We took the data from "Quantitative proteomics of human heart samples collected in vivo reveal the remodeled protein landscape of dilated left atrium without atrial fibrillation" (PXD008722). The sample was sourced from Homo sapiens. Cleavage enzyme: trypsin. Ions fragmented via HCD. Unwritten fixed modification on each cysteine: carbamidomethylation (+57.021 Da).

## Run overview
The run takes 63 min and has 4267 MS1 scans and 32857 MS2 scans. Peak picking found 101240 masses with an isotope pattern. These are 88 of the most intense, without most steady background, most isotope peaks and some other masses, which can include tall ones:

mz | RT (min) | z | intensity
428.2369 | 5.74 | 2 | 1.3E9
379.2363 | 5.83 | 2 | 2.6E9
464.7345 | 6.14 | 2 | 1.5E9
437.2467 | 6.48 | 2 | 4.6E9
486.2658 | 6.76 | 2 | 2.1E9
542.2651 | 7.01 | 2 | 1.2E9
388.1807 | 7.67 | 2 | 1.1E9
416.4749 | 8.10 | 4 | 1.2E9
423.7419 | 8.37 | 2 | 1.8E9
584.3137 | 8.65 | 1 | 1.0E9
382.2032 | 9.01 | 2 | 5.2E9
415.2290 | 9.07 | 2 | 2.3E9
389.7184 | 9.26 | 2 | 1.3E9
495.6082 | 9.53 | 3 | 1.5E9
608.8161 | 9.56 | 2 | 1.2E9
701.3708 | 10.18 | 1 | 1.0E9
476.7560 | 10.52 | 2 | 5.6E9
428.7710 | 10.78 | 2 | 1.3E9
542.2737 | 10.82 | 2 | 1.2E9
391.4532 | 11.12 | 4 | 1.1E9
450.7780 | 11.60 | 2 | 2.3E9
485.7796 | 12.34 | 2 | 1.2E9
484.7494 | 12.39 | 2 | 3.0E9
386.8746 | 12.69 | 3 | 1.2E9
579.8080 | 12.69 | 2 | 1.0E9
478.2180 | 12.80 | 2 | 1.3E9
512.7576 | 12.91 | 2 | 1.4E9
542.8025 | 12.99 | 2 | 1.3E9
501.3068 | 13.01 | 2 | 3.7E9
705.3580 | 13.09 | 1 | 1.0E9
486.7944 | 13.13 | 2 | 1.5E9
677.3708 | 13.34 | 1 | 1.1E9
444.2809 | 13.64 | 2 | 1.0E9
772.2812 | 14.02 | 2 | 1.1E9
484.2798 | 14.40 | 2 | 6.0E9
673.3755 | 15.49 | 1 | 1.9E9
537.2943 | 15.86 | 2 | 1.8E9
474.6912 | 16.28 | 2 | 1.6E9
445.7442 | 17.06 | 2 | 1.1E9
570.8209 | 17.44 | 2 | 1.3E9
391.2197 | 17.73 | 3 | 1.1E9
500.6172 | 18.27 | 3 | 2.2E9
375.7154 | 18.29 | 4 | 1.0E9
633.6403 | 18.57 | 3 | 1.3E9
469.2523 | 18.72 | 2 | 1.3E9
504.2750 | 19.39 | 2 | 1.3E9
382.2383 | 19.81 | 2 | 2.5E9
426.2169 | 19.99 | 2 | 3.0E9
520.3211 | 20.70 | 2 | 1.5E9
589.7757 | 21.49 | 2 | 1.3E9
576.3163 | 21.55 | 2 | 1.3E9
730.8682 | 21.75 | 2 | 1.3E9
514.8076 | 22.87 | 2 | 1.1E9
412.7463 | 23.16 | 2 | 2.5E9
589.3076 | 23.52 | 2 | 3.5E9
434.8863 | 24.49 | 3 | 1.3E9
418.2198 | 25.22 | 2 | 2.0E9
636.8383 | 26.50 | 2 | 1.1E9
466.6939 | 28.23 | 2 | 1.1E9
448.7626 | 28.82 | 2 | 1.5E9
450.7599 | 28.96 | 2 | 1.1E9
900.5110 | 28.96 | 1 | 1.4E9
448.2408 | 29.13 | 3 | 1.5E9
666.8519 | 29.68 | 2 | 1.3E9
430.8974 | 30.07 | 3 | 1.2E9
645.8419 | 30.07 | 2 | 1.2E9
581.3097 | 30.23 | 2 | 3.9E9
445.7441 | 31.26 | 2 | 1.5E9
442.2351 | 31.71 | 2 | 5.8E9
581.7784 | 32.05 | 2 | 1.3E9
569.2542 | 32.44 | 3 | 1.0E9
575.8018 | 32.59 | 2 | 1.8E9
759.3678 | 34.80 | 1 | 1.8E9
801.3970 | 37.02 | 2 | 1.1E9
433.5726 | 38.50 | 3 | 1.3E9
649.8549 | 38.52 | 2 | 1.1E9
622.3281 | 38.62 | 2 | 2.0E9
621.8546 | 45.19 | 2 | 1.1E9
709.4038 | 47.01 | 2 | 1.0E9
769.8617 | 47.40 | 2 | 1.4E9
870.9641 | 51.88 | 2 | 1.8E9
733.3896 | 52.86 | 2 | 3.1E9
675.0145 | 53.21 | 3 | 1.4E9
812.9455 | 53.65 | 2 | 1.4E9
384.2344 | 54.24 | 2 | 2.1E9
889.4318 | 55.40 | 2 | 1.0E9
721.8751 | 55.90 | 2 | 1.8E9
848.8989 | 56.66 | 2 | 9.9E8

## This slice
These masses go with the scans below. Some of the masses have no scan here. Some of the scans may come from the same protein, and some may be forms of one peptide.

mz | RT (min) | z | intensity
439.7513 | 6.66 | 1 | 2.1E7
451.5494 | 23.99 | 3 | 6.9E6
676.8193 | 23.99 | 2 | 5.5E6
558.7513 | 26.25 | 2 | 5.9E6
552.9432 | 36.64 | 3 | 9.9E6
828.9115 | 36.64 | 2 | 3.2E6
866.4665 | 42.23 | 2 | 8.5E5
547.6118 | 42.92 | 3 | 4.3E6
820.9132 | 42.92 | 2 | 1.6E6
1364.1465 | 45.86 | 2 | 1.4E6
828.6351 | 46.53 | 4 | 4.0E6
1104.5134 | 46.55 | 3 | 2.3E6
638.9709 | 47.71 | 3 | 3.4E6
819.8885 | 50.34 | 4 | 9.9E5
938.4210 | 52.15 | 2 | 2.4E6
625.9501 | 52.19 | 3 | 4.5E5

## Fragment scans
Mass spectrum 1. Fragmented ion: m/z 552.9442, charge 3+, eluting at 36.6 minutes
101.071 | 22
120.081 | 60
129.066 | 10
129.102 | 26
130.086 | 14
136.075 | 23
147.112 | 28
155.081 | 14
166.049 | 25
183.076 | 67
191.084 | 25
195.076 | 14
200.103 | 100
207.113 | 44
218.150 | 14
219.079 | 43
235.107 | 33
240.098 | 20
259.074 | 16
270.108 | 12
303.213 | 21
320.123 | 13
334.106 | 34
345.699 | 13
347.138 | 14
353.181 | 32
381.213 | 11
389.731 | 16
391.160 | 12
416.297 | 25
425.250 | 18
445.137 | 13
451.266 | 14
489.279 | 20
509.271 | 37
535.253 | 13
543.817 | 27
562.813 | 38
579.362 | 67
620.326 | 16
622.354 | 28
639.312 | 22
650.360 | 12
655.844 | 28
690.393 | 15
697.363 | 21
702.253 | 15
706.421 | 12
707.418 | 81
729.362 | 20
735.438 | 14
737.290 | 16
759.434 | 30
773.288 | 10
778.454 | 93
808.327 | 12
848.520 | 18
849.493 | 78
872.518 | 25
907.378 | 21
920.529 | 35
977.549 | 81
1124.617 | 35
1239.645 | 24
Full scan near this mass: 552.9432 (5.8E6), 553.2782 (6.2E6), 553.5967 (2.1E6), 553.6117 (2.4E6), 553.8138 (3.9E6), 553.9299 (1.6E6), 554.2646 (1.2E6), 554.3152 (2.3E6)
Sequences that fit:
- AQM[Oxidation]ADFGAAAQYLRK [0.99]
Assigned peaks: 200.103 -> b2; 778.454 -> y6; 707.418 -> y5; 977.549 -> y9; 849.493 -> y7; 579.362 -> y4; 183.076 -> b2-NH3; 120.081 -> imm. F; 219.079 -> internal-M[Oxidation]A; 562.813 -> y10++; 1124.617 -> y10; 920.529 -> y8; 334.106 -> internal-M[Oxidation]AD; 147.112 -> y1; 655.844 -> y12++; 129.102 -> y1-H2O; 416.297 -> y3; 191.084 -> internal-M[Oxidation]A-CO; 1239.645 -> y11; 136.075 -> imm. Y; 101.071 -> imm. Q; 303.213 -> y2; 697.363 -> y13-CH4SO++; 729.362 -> y13++; 489.279 -> y9++; 425.250 -> y7++; 620.326 -> y11++; 389.731 -> y6++; 737.290 -> b7; 690.393 -> y5-NH3; 347.138 -> b3; 130.086 -> y1-NH3; 345.699 -> y5-NH3++; 320.123 -> internal-DFG; 391.160 -> internal-ADFG; 808.327 -> b8; 129.066 -> internal-GA

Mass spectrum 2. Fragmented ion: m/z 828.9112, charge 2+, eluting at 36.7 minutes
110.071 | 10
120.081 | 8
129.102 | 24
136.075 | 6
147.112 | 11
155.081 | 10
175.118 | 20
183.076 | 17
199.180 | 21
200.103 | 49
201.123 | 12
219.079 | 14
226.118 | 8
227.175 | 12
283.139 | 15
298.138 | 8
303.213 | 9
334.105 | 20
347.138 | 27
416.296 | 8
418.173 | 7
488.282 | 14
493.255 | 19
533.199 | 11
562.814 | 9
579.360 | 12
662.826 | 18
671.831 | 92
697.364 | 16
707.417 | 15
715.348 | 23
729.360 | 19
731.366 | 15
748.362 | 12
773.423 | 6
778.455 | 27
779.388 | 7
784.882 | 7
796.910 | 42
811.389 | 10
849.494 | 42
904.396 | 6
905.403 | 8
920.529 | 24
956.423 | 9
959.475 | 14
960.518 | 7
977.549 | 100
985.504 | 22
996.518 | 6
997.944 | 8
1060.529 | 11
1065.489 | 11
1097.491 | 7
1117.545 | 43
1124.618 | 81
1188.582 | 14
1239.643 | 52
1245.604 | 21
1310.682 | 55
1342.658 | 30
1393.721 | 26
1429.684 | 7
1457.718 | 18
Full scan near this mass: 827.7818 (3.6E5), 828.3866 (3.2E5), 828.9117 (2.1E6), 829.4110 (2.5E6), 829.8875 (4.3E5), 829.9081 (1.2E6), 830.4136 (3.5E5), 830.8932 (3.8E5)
Same neutral mass as scan 1, at another charge and at about the same time. Recurring here: scan 1's y6, y7, y8, y9, y10, y10++, y11 and y13++.
Sequences that fit:
- AQM[Oxidation]ADFGAAAQYLRK [0.99]
Assigned peaks: 977.549 -> y9; 1124.618 -> y10; 1310.682 -> y12; 1239.643 -> y11; 200.103 -> b2; 849.494 -> y7; 796.910 -> precursor-CH4SO++; 347.138 -> b3; 778.455 -> y6; 1393.721 -> y13-CH4SO; 920.529 -> y8; 129.102 -> y1-H2O; 334.105 -> internal-M[Oxidation]AD; 729.360 -> y13++; 1457.718 -> y13; 183.076 -> b2-NH3; 697.364 -> y13-CH4SO++; 283.139 -> b3-CH4SO; 707.417 -> y5; 219.079 -> internal-M[Oxidation]A; 579.360 -> y4; 533.199 -> b5; 147.112 -> y1; 303.213 -> y2; 562.814 -> y10++; 416.296 -> y3; 120.081 -> imm. F; 784.882 -> y14-NH3++; 960.518 -> y9-NH3; 418.173 -> b4; 136.075 -> imm. Y

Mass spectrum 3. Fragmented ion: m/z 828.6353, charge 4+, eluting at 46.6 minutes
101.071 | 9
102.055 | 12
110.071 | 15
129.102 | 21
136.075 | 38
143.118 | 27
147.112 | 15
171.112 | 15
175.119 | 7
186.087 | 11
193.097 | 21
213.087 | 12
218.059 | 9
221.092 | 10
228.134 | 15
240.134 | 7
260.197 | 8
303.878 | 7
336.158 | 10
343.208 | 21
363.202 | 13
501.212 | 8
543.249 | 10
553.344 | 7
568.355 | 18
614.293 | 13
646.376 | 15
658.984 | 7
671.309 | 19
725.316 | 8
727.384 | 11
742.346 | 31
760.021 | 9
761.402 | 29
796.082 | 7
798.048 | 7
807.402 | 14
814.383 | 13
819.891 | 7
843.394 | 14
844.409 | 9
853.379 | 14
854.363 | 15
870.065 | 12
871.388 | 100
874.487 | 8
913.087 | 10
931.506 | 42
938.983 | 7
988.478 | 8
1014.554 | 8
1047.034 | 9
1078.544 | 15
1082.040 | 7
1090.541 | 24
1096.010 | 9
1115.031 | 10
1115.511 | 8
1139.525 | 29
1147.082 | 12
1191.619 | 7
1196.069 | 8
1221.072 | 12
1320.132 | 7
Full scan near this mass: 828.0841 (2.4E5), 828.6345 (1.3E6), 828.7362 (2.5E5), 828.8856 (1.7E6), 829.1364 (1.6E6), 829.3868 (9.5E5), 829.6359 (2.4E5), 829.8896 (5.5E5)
Sequences that fit:
- QREEQAEPDGTEDADKSAYLM[Oxidation]GLN[Deamidated]SADLLK [0.90]
Assigned peaks: 871.388 -> b7; 931.506 -> y9; 136.075 -> imm. Y; 742.346 -> b6; 761.402 -> y7; 143.118 -> internal-GL-CO; 129.102 -> y1-H2O; 671.309 -> b5; 147.112 -> y1; 854.363 -> b7-NH3; 646.376 -> y6; 171.112 -> internal-GL; 1078.544 -> y10; 843.394 -> a7; 853.379 -> b7-H2O; 814.383 -> y23+++; 213.087 -> internal-PD; 1221.072 -> y23++; 102.055 -> imm. E; 336.158 -> b5++; 543.249 -> b4; 1115.031 -> y21++; 101.071 -> a1; 260.197 -> y2; 874.487 -> y8; 725.316 -> b6-NH3; 1191.619 -> y11

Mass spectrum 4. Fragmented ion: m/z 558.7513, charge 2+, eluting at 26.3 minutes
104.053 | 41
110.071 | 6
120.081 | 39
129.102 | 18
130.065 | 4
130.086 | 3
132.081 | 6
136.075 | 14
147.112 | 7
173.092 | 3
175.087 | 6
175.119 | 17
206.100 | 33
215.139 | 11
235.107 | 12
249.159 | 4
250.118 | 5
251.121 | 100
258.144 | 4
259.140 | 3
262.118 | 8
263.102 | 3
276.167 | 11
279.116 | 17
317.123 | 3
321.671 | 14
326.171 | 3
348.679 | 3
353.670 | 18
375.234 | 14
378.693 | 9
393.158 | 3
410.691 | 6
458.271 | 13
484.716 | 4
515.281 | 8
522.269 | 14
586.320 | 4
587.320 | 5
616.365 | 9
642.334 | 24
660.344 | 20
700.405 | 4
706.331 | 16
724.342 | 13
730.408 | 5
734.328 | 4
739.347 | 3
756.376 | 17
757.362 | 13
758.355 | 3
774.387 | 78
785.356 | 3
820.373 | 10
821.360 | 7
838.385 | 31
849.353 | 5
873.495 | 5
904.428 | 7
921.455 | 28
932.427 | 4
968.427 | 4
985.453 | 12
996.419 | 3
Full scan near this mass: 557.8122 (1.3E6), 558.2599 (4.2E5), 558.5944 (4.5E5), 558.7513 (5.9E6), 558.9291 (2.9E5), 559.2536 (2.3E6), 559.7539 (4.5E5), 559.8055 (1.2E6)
Sequences that fit:
- MFNW[Oxidation]M[Oxidation]VTR [0.90]
Assigned peaks: 251.121 -> a2; 774.387 -> y6-CH4SO; 104.053 -> imm. M; 120.081 -> imm. F; 838.385 -> y6; 921.455 -> y7-CH4SO; 660.344 -> y5-CH4SO; 353.670 -> y5-H2O++; 175.119 -> y1; 279.116 -> b2; 706.331 -> y5-H2O; 375.234 -> y3; 522.269 -> y4; 458.271 -> y4-CH4SO; 724.342 -> y5; 985.453 -> y7; 276.167 -> y2; 820.373 -> y6-H2O; 262.118 -> internal-FN; 821.360 -> y6-NH3; 410.691 -> y6-H2O++; 968.427 -> y7-NH3; 484.716 -> y7-NH3++; 393.158 -> b3; 259.140 -> y2-NH3; 317.123 -> internal-NW[Oxidation]

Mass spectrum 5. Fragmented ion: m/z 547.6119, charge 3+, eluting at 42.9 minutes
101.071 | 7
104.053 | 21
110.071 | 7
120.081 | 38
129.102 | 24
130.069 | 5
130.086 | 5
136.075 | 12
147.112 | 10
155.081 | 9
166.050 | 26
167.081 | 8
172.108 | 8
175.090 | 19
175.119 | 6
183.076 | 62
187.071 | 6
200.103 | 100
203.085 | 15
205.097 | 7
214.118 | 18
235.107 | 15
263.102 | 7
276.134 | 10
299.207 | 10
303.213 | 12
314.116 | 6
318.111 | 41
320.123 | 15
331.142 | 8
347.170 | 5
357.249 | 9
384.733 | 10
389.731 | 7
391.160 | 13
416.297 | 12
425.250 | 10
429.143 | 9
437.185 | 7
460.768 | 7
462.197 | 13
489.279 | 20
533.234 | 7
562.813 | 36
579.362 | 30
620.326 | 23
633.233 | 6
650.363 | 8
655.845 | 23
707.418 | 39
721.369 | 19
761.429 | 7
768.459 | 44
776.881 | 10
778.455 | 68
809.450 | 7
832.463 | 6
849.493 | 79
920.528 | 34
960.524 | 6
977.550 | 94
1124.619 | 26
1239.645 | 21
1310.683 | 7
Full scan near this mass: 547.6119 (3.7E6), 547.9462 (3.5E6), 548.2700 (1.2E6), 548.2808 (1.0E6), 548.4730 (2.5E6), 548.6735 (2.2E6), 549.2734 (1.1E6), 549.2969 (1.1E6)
Against scan 2, the neutral mass is about 15.99 Da lighter. Recurring here: scan 2's y6, y7, y8, y9, y10, y10++, y11 and y12. Shifted by that mass, divided by the ion's charge: that scan's b3 to 331.142, y13++ to 721.369.
Sequences that fit:
- AQMADFGAAAQYLRK [0.99]
Assigned peaks: 200.103 -> b2; 977.550 -> y9; 849.493 -> y7; 778.455 -> y6; 183.076 -> b2-NH3; 318.111 -> internal-MAD; 707.418 -> y5; 120.081 -> imm. F; 562.813 -> y10++; 920.528 -> y8; 579.362 -> y4; 1124.619 -> y10; 129.102 -> y1-H2O; 620.326 -> y11++; 655.845 -> y12++; 104.053 -> imm. M; 1239.645 -> y11; 489.279 -> y9++; 721.369 -> y13++; 175.090 -> internal-MA-CO; 214.118 -> internal-AAA; 235.107 -> internal-DF-CO; 320.123 -> internal-DFG; 203.085 -> internal-MA; 391.160 -> internal-ADFG; 136.075 -> imm. Y; 303.213 -> y2; 416.297 -> y3; 147.112 -> y1; 276.134 -> internal-FGA; 776.881 -> y14-NH3++; 425.250 -> y7++; 172.108 -> a2; 331.142 -> b3; 205.097 -> internal-FG; 460.768 -> y8++; 1310.683 -> y12; 263.102 -> internal-DF; 101.071 -> imm. Q; 389.731 -> y6++; 761.429 -> y6-NH3; 832.463 -> y7-NH3; 314.116 -> b3-NH3; 960.524 -> y9-NH3; 187.071 -> internal-AD; 130.086 -> y1-NH3; 347.170 -> internal-FGAA

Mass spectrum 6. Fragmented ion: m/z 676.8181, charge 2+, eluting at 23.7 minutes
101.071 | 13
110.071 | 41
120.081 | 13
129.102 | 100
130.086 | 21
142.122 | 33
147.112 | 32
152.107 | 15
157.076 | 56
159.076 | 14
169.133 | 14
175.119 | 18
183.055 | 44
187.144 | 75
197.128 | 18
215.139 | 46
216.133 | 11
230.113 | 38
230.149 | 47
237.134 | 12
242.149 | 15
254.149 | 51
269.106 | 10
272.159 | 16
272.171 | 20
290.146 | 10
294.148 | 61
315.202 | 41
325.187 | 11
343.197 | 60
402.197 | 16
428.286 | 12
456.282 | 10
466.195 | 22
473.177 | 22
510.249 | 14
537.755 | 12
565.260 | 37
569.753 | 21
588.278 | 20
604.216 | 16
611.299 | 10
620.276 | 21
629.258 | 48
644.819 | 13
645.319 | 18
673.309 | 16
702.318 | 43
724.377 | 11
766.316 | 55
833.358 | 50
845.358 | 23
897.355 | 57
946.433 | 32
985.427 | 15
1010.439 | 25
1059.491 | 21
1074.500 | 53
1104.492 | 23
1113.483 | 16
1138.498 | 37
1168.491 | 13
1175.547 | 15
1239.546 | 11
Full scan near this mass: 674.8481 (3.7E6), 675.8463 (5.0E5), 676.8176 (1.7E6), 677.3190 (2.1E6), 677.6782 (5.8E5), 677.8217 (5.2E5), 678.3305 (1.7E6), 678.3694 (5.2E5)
Sequences that fit:
- LTGAIMHYGN[Deamidated]M[Oxidation]K [0.98]
Assigned peaks: 129.102 -> y1-H2O; 187.144 -> a2; 294.148 -> y2; 343.197 -> b4; 897.355 -> y7; 766.316 -> y6; 1074.500 -> y10-CH4SO; 254.149 -> b3-H2O; 833.358 -> y7-CH4SO; 629.258 -> y5; 230.149 -> y2-CH4SO; 215.139 -> b2; 702.318 -> y6-CH4SO; 315.202 -> a4; 110.071 -> imm. H; 230.113 -> internal-TGA; 1138.498 -> y10; 565.260 -> y5-CH4SO; 147.112 -> y1; 1010.439 -> y8; 466.195 -> y4; 473.177 -> internal-HYGN[Deamidated]; 1059.491 -> b10; 569.753 -> y10++; 130.086 -> y1-NH3; 620.276 -> y11++; 588.278 -> y11-CH4SO++; 197.128 -> b2-H2O; 645.319 -> precursor-CH4SO++ isotope; 402.197 -> y4-CH4SO; 272.159 -> b3; 242.149 -> internal-GAI; 1175.547 -> y11-CH4SO; 159.076 -> internal-TG; 644.819 -> precursor-CH4SO++; 537.755 -> y10-CH4SO++; 428.286 -> a5; 724.377 -> b7; 1239.546 -> y11; 325.187 -> b4-H2O; 269.106 -> internal-MH; 456.282 -> b5

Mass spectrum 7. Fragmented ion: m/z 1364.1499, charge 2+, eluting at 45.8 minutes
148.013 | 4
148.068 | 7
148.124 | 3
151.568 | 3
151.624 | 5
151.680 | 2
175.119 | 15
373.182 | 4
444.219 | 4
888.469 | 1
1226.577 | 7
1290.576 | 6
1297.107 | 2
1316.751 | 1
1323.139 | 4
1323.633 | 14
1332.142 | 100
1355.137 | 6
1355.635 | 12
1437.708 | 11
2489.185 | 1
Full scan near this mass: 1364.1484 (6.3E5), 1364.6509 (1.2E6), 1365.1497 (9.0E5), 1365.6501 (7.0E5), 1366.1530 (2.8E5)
Sequences that fit:
- RSEAPPHIFSISDNAYQYM[Oxidation]LTDR [0.60]
- anything else [0.40]
Assigned peaks: 1332.142 -> precursor-CH4SO++; 175.119 -> y1; 1355.635 -> precursor-NH3++; 1437.708 -> b13; 1226.577 -> y10-CH4SO; 1290.576 -> y10; 1355.137 -> precursor-H2O++; 373.182 -> b3; 444.219 -> b4; 888.469 -> b8

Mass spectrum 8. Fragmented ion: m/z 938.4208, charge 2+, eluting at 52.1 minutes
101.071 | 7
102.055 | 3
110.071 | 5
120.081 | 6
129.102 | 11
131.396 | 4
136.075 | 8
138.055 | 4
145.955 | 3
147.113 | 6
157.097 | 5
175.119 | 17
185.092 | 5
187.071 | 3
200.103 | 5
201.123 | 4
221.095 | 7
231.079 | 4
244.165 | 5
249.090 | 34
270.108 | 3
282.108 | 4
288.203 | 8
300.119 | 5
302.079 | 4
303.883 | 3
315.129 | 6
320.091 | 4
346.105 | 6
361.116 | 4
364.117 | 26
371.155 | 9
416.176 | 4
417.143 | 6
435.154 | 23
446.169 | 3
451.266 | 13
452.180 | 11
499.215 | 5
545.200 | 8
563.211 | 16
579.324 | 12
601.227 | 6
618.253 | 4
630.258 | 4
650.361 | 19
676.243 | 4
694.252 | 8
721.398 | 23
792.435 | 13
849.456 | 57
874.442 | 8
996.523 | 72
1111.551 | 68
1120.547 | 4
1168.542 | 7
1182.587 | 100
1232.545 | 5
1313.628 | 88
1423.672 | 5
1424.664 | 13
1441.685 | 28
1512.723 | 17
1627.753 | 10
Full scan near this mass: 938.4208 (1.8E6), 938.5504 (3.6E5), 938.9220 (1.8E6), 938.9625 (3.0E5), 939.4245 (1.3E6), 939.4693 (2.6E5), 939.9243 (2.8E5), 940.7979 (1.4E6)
Sequences that fit:
- M[Oxidation]TDAQMADFGAAAQYLR [0.99]
Assigned peaks: 1182.587 -> y11; 1313.628 -> y12; 996.523 -> y9; 1111.551 -> y10; 849.456 -> y8; 249.090 -> b2; 1441.685 -> y13; 364.117 -> b3; 435.154 -> b4; 721.398 -> y6; 650.361 -> y5; 1512.723 -> y14; 175.119 -> y1; 563.211 -> b5; 1424.664 -> y13-NH3; 451.266 -> y3; 792.435 -> y7; 579.324 -> y4; 1627.753 -> y15; 371.155 -> b4-CH4SO; 136.075 -> imm. Y; 545.200 -> b5-H2O; 288.203 -> y2; 694.252 -> b6; 221.095 -> a2; 101.071 -> imm. Q; 417.143 -> b4-H2O; 120.081 -> imm. F; 315.129 -> internal-DAQ; 346.105 -> b3-H2O; 200.103 -> internal-AQ; 185.092 -> b2-CH4SO; 499.215 -> b5-CH4SO; 1423.672 -> y13-H2O; 300.119 -> b3-CH4SO; 416.176 -> internal-TDAQ; 231.079 -> b2-H2O; 630.258 -> b6-CH4SO; 676.243 -> b6-H2O; 446.169 -> internal-DAQM; 187.071 -> internal-DA

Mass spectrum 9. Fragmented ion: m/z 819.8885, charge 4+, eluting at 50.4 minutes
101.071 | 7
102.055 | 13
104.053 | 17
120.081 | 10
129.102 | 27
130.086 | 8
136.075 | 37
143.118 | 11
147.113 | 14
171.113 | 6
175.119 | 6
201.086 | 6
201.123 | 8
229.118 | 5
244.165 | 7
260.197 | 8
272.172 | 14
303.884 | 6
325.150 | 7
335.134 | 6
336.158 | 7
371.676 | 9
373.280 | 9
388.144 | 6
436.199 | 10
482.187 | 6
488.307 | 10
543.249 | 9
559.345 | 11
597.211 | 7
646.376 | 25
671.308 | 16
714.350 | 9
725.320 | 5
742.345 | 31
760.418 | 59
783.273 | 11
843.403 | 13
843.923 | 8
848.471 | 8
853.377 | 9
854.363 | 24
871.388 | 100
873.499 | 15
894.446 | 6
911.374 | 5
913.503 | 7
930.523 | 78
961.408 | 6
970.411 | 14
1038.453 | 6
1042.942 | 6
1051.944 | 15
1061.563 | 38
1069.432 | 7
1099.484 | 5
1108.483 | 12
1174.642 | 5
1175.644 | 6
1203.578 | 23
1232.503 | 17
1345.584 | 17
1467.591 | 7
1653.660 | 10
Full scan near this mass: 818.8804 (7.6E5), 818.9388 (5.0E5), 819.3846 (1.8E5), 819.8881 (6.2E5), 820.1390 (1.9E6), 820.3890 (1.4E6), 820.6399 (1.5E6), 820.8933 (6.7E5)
Sequences that fit:
- QREEQAEPD[Dehydrated]GTEDADKSAYLMGLNSADLLK [0.30]
- QREEQAEPDGTED[Dehydrated]ADKSAYLMGLNSADLLK [0.30]
- QREEQAEPDGTEDAD[Dehydrated]KSAYLMGLNSADLLK [0.15]
- QREEQAEPDGTE[Dehydrated]DADKSAYLMGLNSADLLK [0.05]
- anything else [0.20]
Assigned peaks (best match): 871.388 -> b7; 930.523 -> y9; 760.418 -> y7; 1061.563 -> y10; 136.075 -> imm. Y; 742.345 -> b6; 129.102 -> y1-H2O; 646.376 -> y6; 854.363 -> b7-NH3; 1203.578 -> y23++; 104.053 -> imm. M; 671.308 -> b5; 1051.944 -> b19++; 873.499 -> y8; 147.113 -> y1; 970.411 -> b18++; 102.055 -> imm. E; 1108.483 -> b20++; 143.118 -> internal-GL-CO; 559.345 -> y5; 488.307 -> y4; 436.199 -> b7++; 1653.660 -> b15; 853.377 -> b7-H2O; 373.280 -> y3; 714.350 -> a6; 371.676 -> b6++; 543.249 -> b4; 130.086 -> y1-NH3; 260.197 -> y2; 201.123 -> internal-DL-CO; 1467.591 -> b13; 336.158 -> b5++; 597.211 -> internal-PD[Dehydrated]GTED; 101.071 -> a1; 913.503 -> y9-NH3; 171.113 -> internal-GL; 388.144 -> internal-NSAD; 201.086 -> internal-AE; 1042.942 -> b19-H2O++; 1175.644 -> y11 isotope; 482.187 -> internal-PD[Dehydrated]GTE; 961.408 -> b18-H2O++; 725.320 -> b6-NH3; 229.118 -> internal-DL; 1099.484 -> b20-H2O++; 1174.642 -> y11

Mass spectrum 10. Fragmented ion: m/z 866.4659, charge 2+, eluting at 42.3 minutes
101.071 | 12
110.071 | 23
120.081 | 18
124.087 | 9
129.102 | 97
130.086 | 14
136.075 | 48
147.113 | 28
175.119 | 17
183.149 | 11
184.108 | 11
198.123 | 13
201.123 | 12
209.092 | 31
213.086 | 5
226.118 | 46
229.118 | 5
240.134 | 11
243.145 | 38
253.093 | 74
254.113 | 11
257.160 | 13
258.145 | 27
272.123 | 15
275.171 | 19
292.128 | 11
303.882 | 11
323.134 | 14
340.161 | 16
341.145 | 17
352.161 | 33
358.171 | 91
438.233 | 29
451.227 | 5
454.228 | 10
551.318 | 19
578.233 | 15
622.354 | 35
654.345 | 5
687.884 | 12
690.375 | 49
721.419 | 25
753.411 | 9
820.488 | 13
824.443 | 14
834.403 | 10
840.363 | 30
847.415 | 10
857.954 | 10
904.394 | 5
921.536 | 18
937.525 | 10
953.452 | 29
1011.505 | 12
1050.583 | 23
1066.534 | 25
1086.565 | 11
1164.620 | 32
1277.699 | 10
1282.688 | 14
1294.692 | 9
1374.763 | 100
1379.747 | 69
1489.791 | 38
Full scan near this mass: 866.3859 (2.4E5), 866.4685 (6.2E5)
Sequences that fit:
- NKDPLNETVVALYQK [0.99]
Assigned peaks: 1374.763 -> y12; 129.102 -> y1-H2O; 358.171 -> b3; 136.075 -> imm. Y; 226.118 -> b2-NH3; 243.145 -> b2; 1489.791 -> y13; 622.354 -> y5; 1164.620 -> y10; 438.233 -> y3; 147.113 -> y1; 258.145 -> y2-NH3; 721.419 -> y6; 1050.583 -> y9; 275.171 -> y2; 551.318 -> y4; 921.536 -> y8; 341.145 -> b3-NH3; 340.161 -> b3-H2O; 130.086 -> y1-NH3; 257.160 -> y2-H2O; 820.488 -> y7; 687.884 -> y12++; 1011.505 -> b9; 101.071 -> imm. Q; 201.123 -> internal-TV; 292.128 -> internal-YQ; 857.954 -> precursor-NH3++; 1277.699 -> y11; 454.228 -> internal-PLNE; 1294.692 -> b12; 654.345 -> internal-PLNETV; 213.086 -> internal-DP

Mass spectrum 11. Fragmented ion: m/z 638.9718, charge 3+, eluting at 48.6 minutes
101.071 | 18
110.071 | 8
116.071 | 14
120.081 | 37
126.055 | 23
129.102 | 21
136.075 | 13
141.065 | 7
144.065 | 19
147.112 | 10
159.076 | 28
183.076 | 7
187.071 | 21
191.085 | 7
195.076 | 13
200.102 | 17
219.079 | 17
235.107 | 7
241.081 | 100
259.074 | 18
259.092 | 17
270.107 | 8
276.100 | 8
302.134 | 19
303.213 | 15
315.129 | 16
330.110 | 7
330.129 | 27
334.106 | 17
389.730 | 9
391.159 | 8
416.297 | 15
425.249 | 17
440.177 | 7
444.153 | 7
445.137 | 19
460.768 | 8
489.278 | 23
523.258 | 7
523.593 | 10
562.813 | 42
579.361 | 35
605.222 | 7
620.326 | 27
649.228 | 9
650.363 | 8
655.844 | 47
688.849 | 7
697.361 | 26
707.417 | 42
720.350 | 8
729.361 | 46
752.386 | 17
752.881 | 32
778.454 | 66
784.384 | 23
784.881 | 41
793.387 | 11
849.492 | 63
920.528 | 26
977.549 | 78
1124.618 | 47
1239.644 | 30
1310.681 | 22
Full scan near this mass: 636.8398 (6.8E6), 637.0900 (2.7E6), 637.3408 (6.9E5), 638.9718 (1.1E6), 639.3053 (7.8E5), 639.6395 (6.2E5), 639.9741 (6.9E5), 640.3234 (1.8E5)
Compared with scan 1, this peptide measures about 258.08 Da heavier. The peaks in common include scan 1's y9, y9++, y10, y10++, y11, y11++, y12++ and y13++. Moved by the same mass: that scan's b3 to 605.222 (b5 here).
Sequences that fit:
- [Acetyl]-TDAQM[Oxidation]ADFGAAAQYLRK [0.99]
Assigned peaks: 241.081 -> b2-H2O; 977.549 -> y9; 778.454 -> y6; 849.492 -> y7; 655.844 -> y12++; 1124.618 -> y10; 729.361 -> y13++; 707.417 -> y5; 562.813 -> y10++; 784.881 -> y14-NH3++; 120.081 -> imm. F; 579.361 -> y4; 1239.644 -> y11; 159.076 -> internal-DA-CO; 330.129 -> b3; 620.326 -> y11++; 920.528 -> y8; 697.361 -> y13-CH4SO++; 784.384 -> y14-H2O++; 489.278 -> y9++; 1310.681 -> y12; 129.102 -> y1-H2O; 187.071 -> internal-DA; 302.134 -> a3; 144.065 -> b1; 101.071 -> imm. Q; 334.106 -> internal-M[Oxidation]AD; 259.092 -> b2; 425.249 -> y7++; 219.079 -> internal-M[Oxidation]A; 200.102 -> internal-AQ; 315.129 -> internal-DAQ; 416.297 -> y3; 303.213 -> y2; 116.071 -> a1; 136.075 -> imm. Y; 793.387 -> y14++; 147.112 -> y1; 389.730 -> y6++; 460.768 -> y8++; 276.100 -> internal-QM[Oxidation]; 720.350 -> y13-H2O++; 391.159 -> internal-ADFG; 191.085 -> internal-M[Oxidation]A-CO; 440.177 -> b4-H2O; 605.222 -> b5

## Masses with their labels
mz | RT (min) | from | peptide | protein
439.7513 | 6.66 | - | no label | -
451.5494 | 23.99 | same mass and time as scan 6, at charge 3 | LTGAIMHYGN[Deamidated]M[Oxidation]K | MYH6
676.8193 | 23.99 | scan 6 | LTGAIMHYGN[Deamidated]M[Oxidation]K | MYH6
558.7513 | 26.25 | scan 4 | MFNW[Oxidation]M[Oxidation]VTR | MYH6 (or a close relative)
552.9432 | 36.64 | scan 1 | AQM[Oxidation]ADFGAAAQYLRK | MYH6
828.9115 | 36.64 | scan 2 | AQM[Oxidation]ADFGAAAQYLRK | MYH6
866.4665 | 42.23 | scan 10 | NKDPLNETVVALYQK | MYH6
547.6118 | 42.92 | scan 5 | AQMADFGAAAQYLRK | MYH6
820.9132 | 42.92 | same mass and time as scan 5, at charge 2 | AQMADFGAAAQYLRK | MYH6
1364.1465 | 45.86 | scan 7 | RSEAPPHIFSISDNAYQYM[Oxidation]LTDR (uncertain) | MYH6 (or a close relative), if the peptide is right
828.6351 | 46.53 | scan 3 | QREEQAEPDGTEDADKSAYLM[Oxidation]GLN[Deamidated]SADLLK | MYH6
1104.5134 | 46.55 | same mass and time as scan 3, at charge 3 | QREEQAEPDGTEDADKSAYLM[Oxidation]GLN[Deamidated]SADLLK | MYH6
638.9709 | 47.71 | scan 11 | [Acetyl]-TDAQM[Oxidation]ADFGAAAQYLRK | MYH6
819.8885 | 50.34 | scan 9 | QREEQAEPD[Dehydrated]GTEDADKSAYLMGLNSADLLK (only a guess) | MYH6, if the peptide is right
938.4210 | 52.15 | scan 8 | M[Oxidation]TDAQMADFGAAAQYLR | MYH6
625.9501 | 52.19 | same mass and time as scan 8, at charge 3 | M[Oxidation]TDAQMADFGAAAQYLR | MYH6

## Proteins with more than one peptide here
- Scans 1, 2, 3, 4, 5, 6, 8, 10 and 11: 7 peptides of Myosin-6 (MYH6, P13533). These scans cover residues 1-18, 353-364, 369-398, 436-443 and 598-612 of its 1939 residues. 1 of the peptides could also come from a close relative. Scans 7 and 9 may belong here too.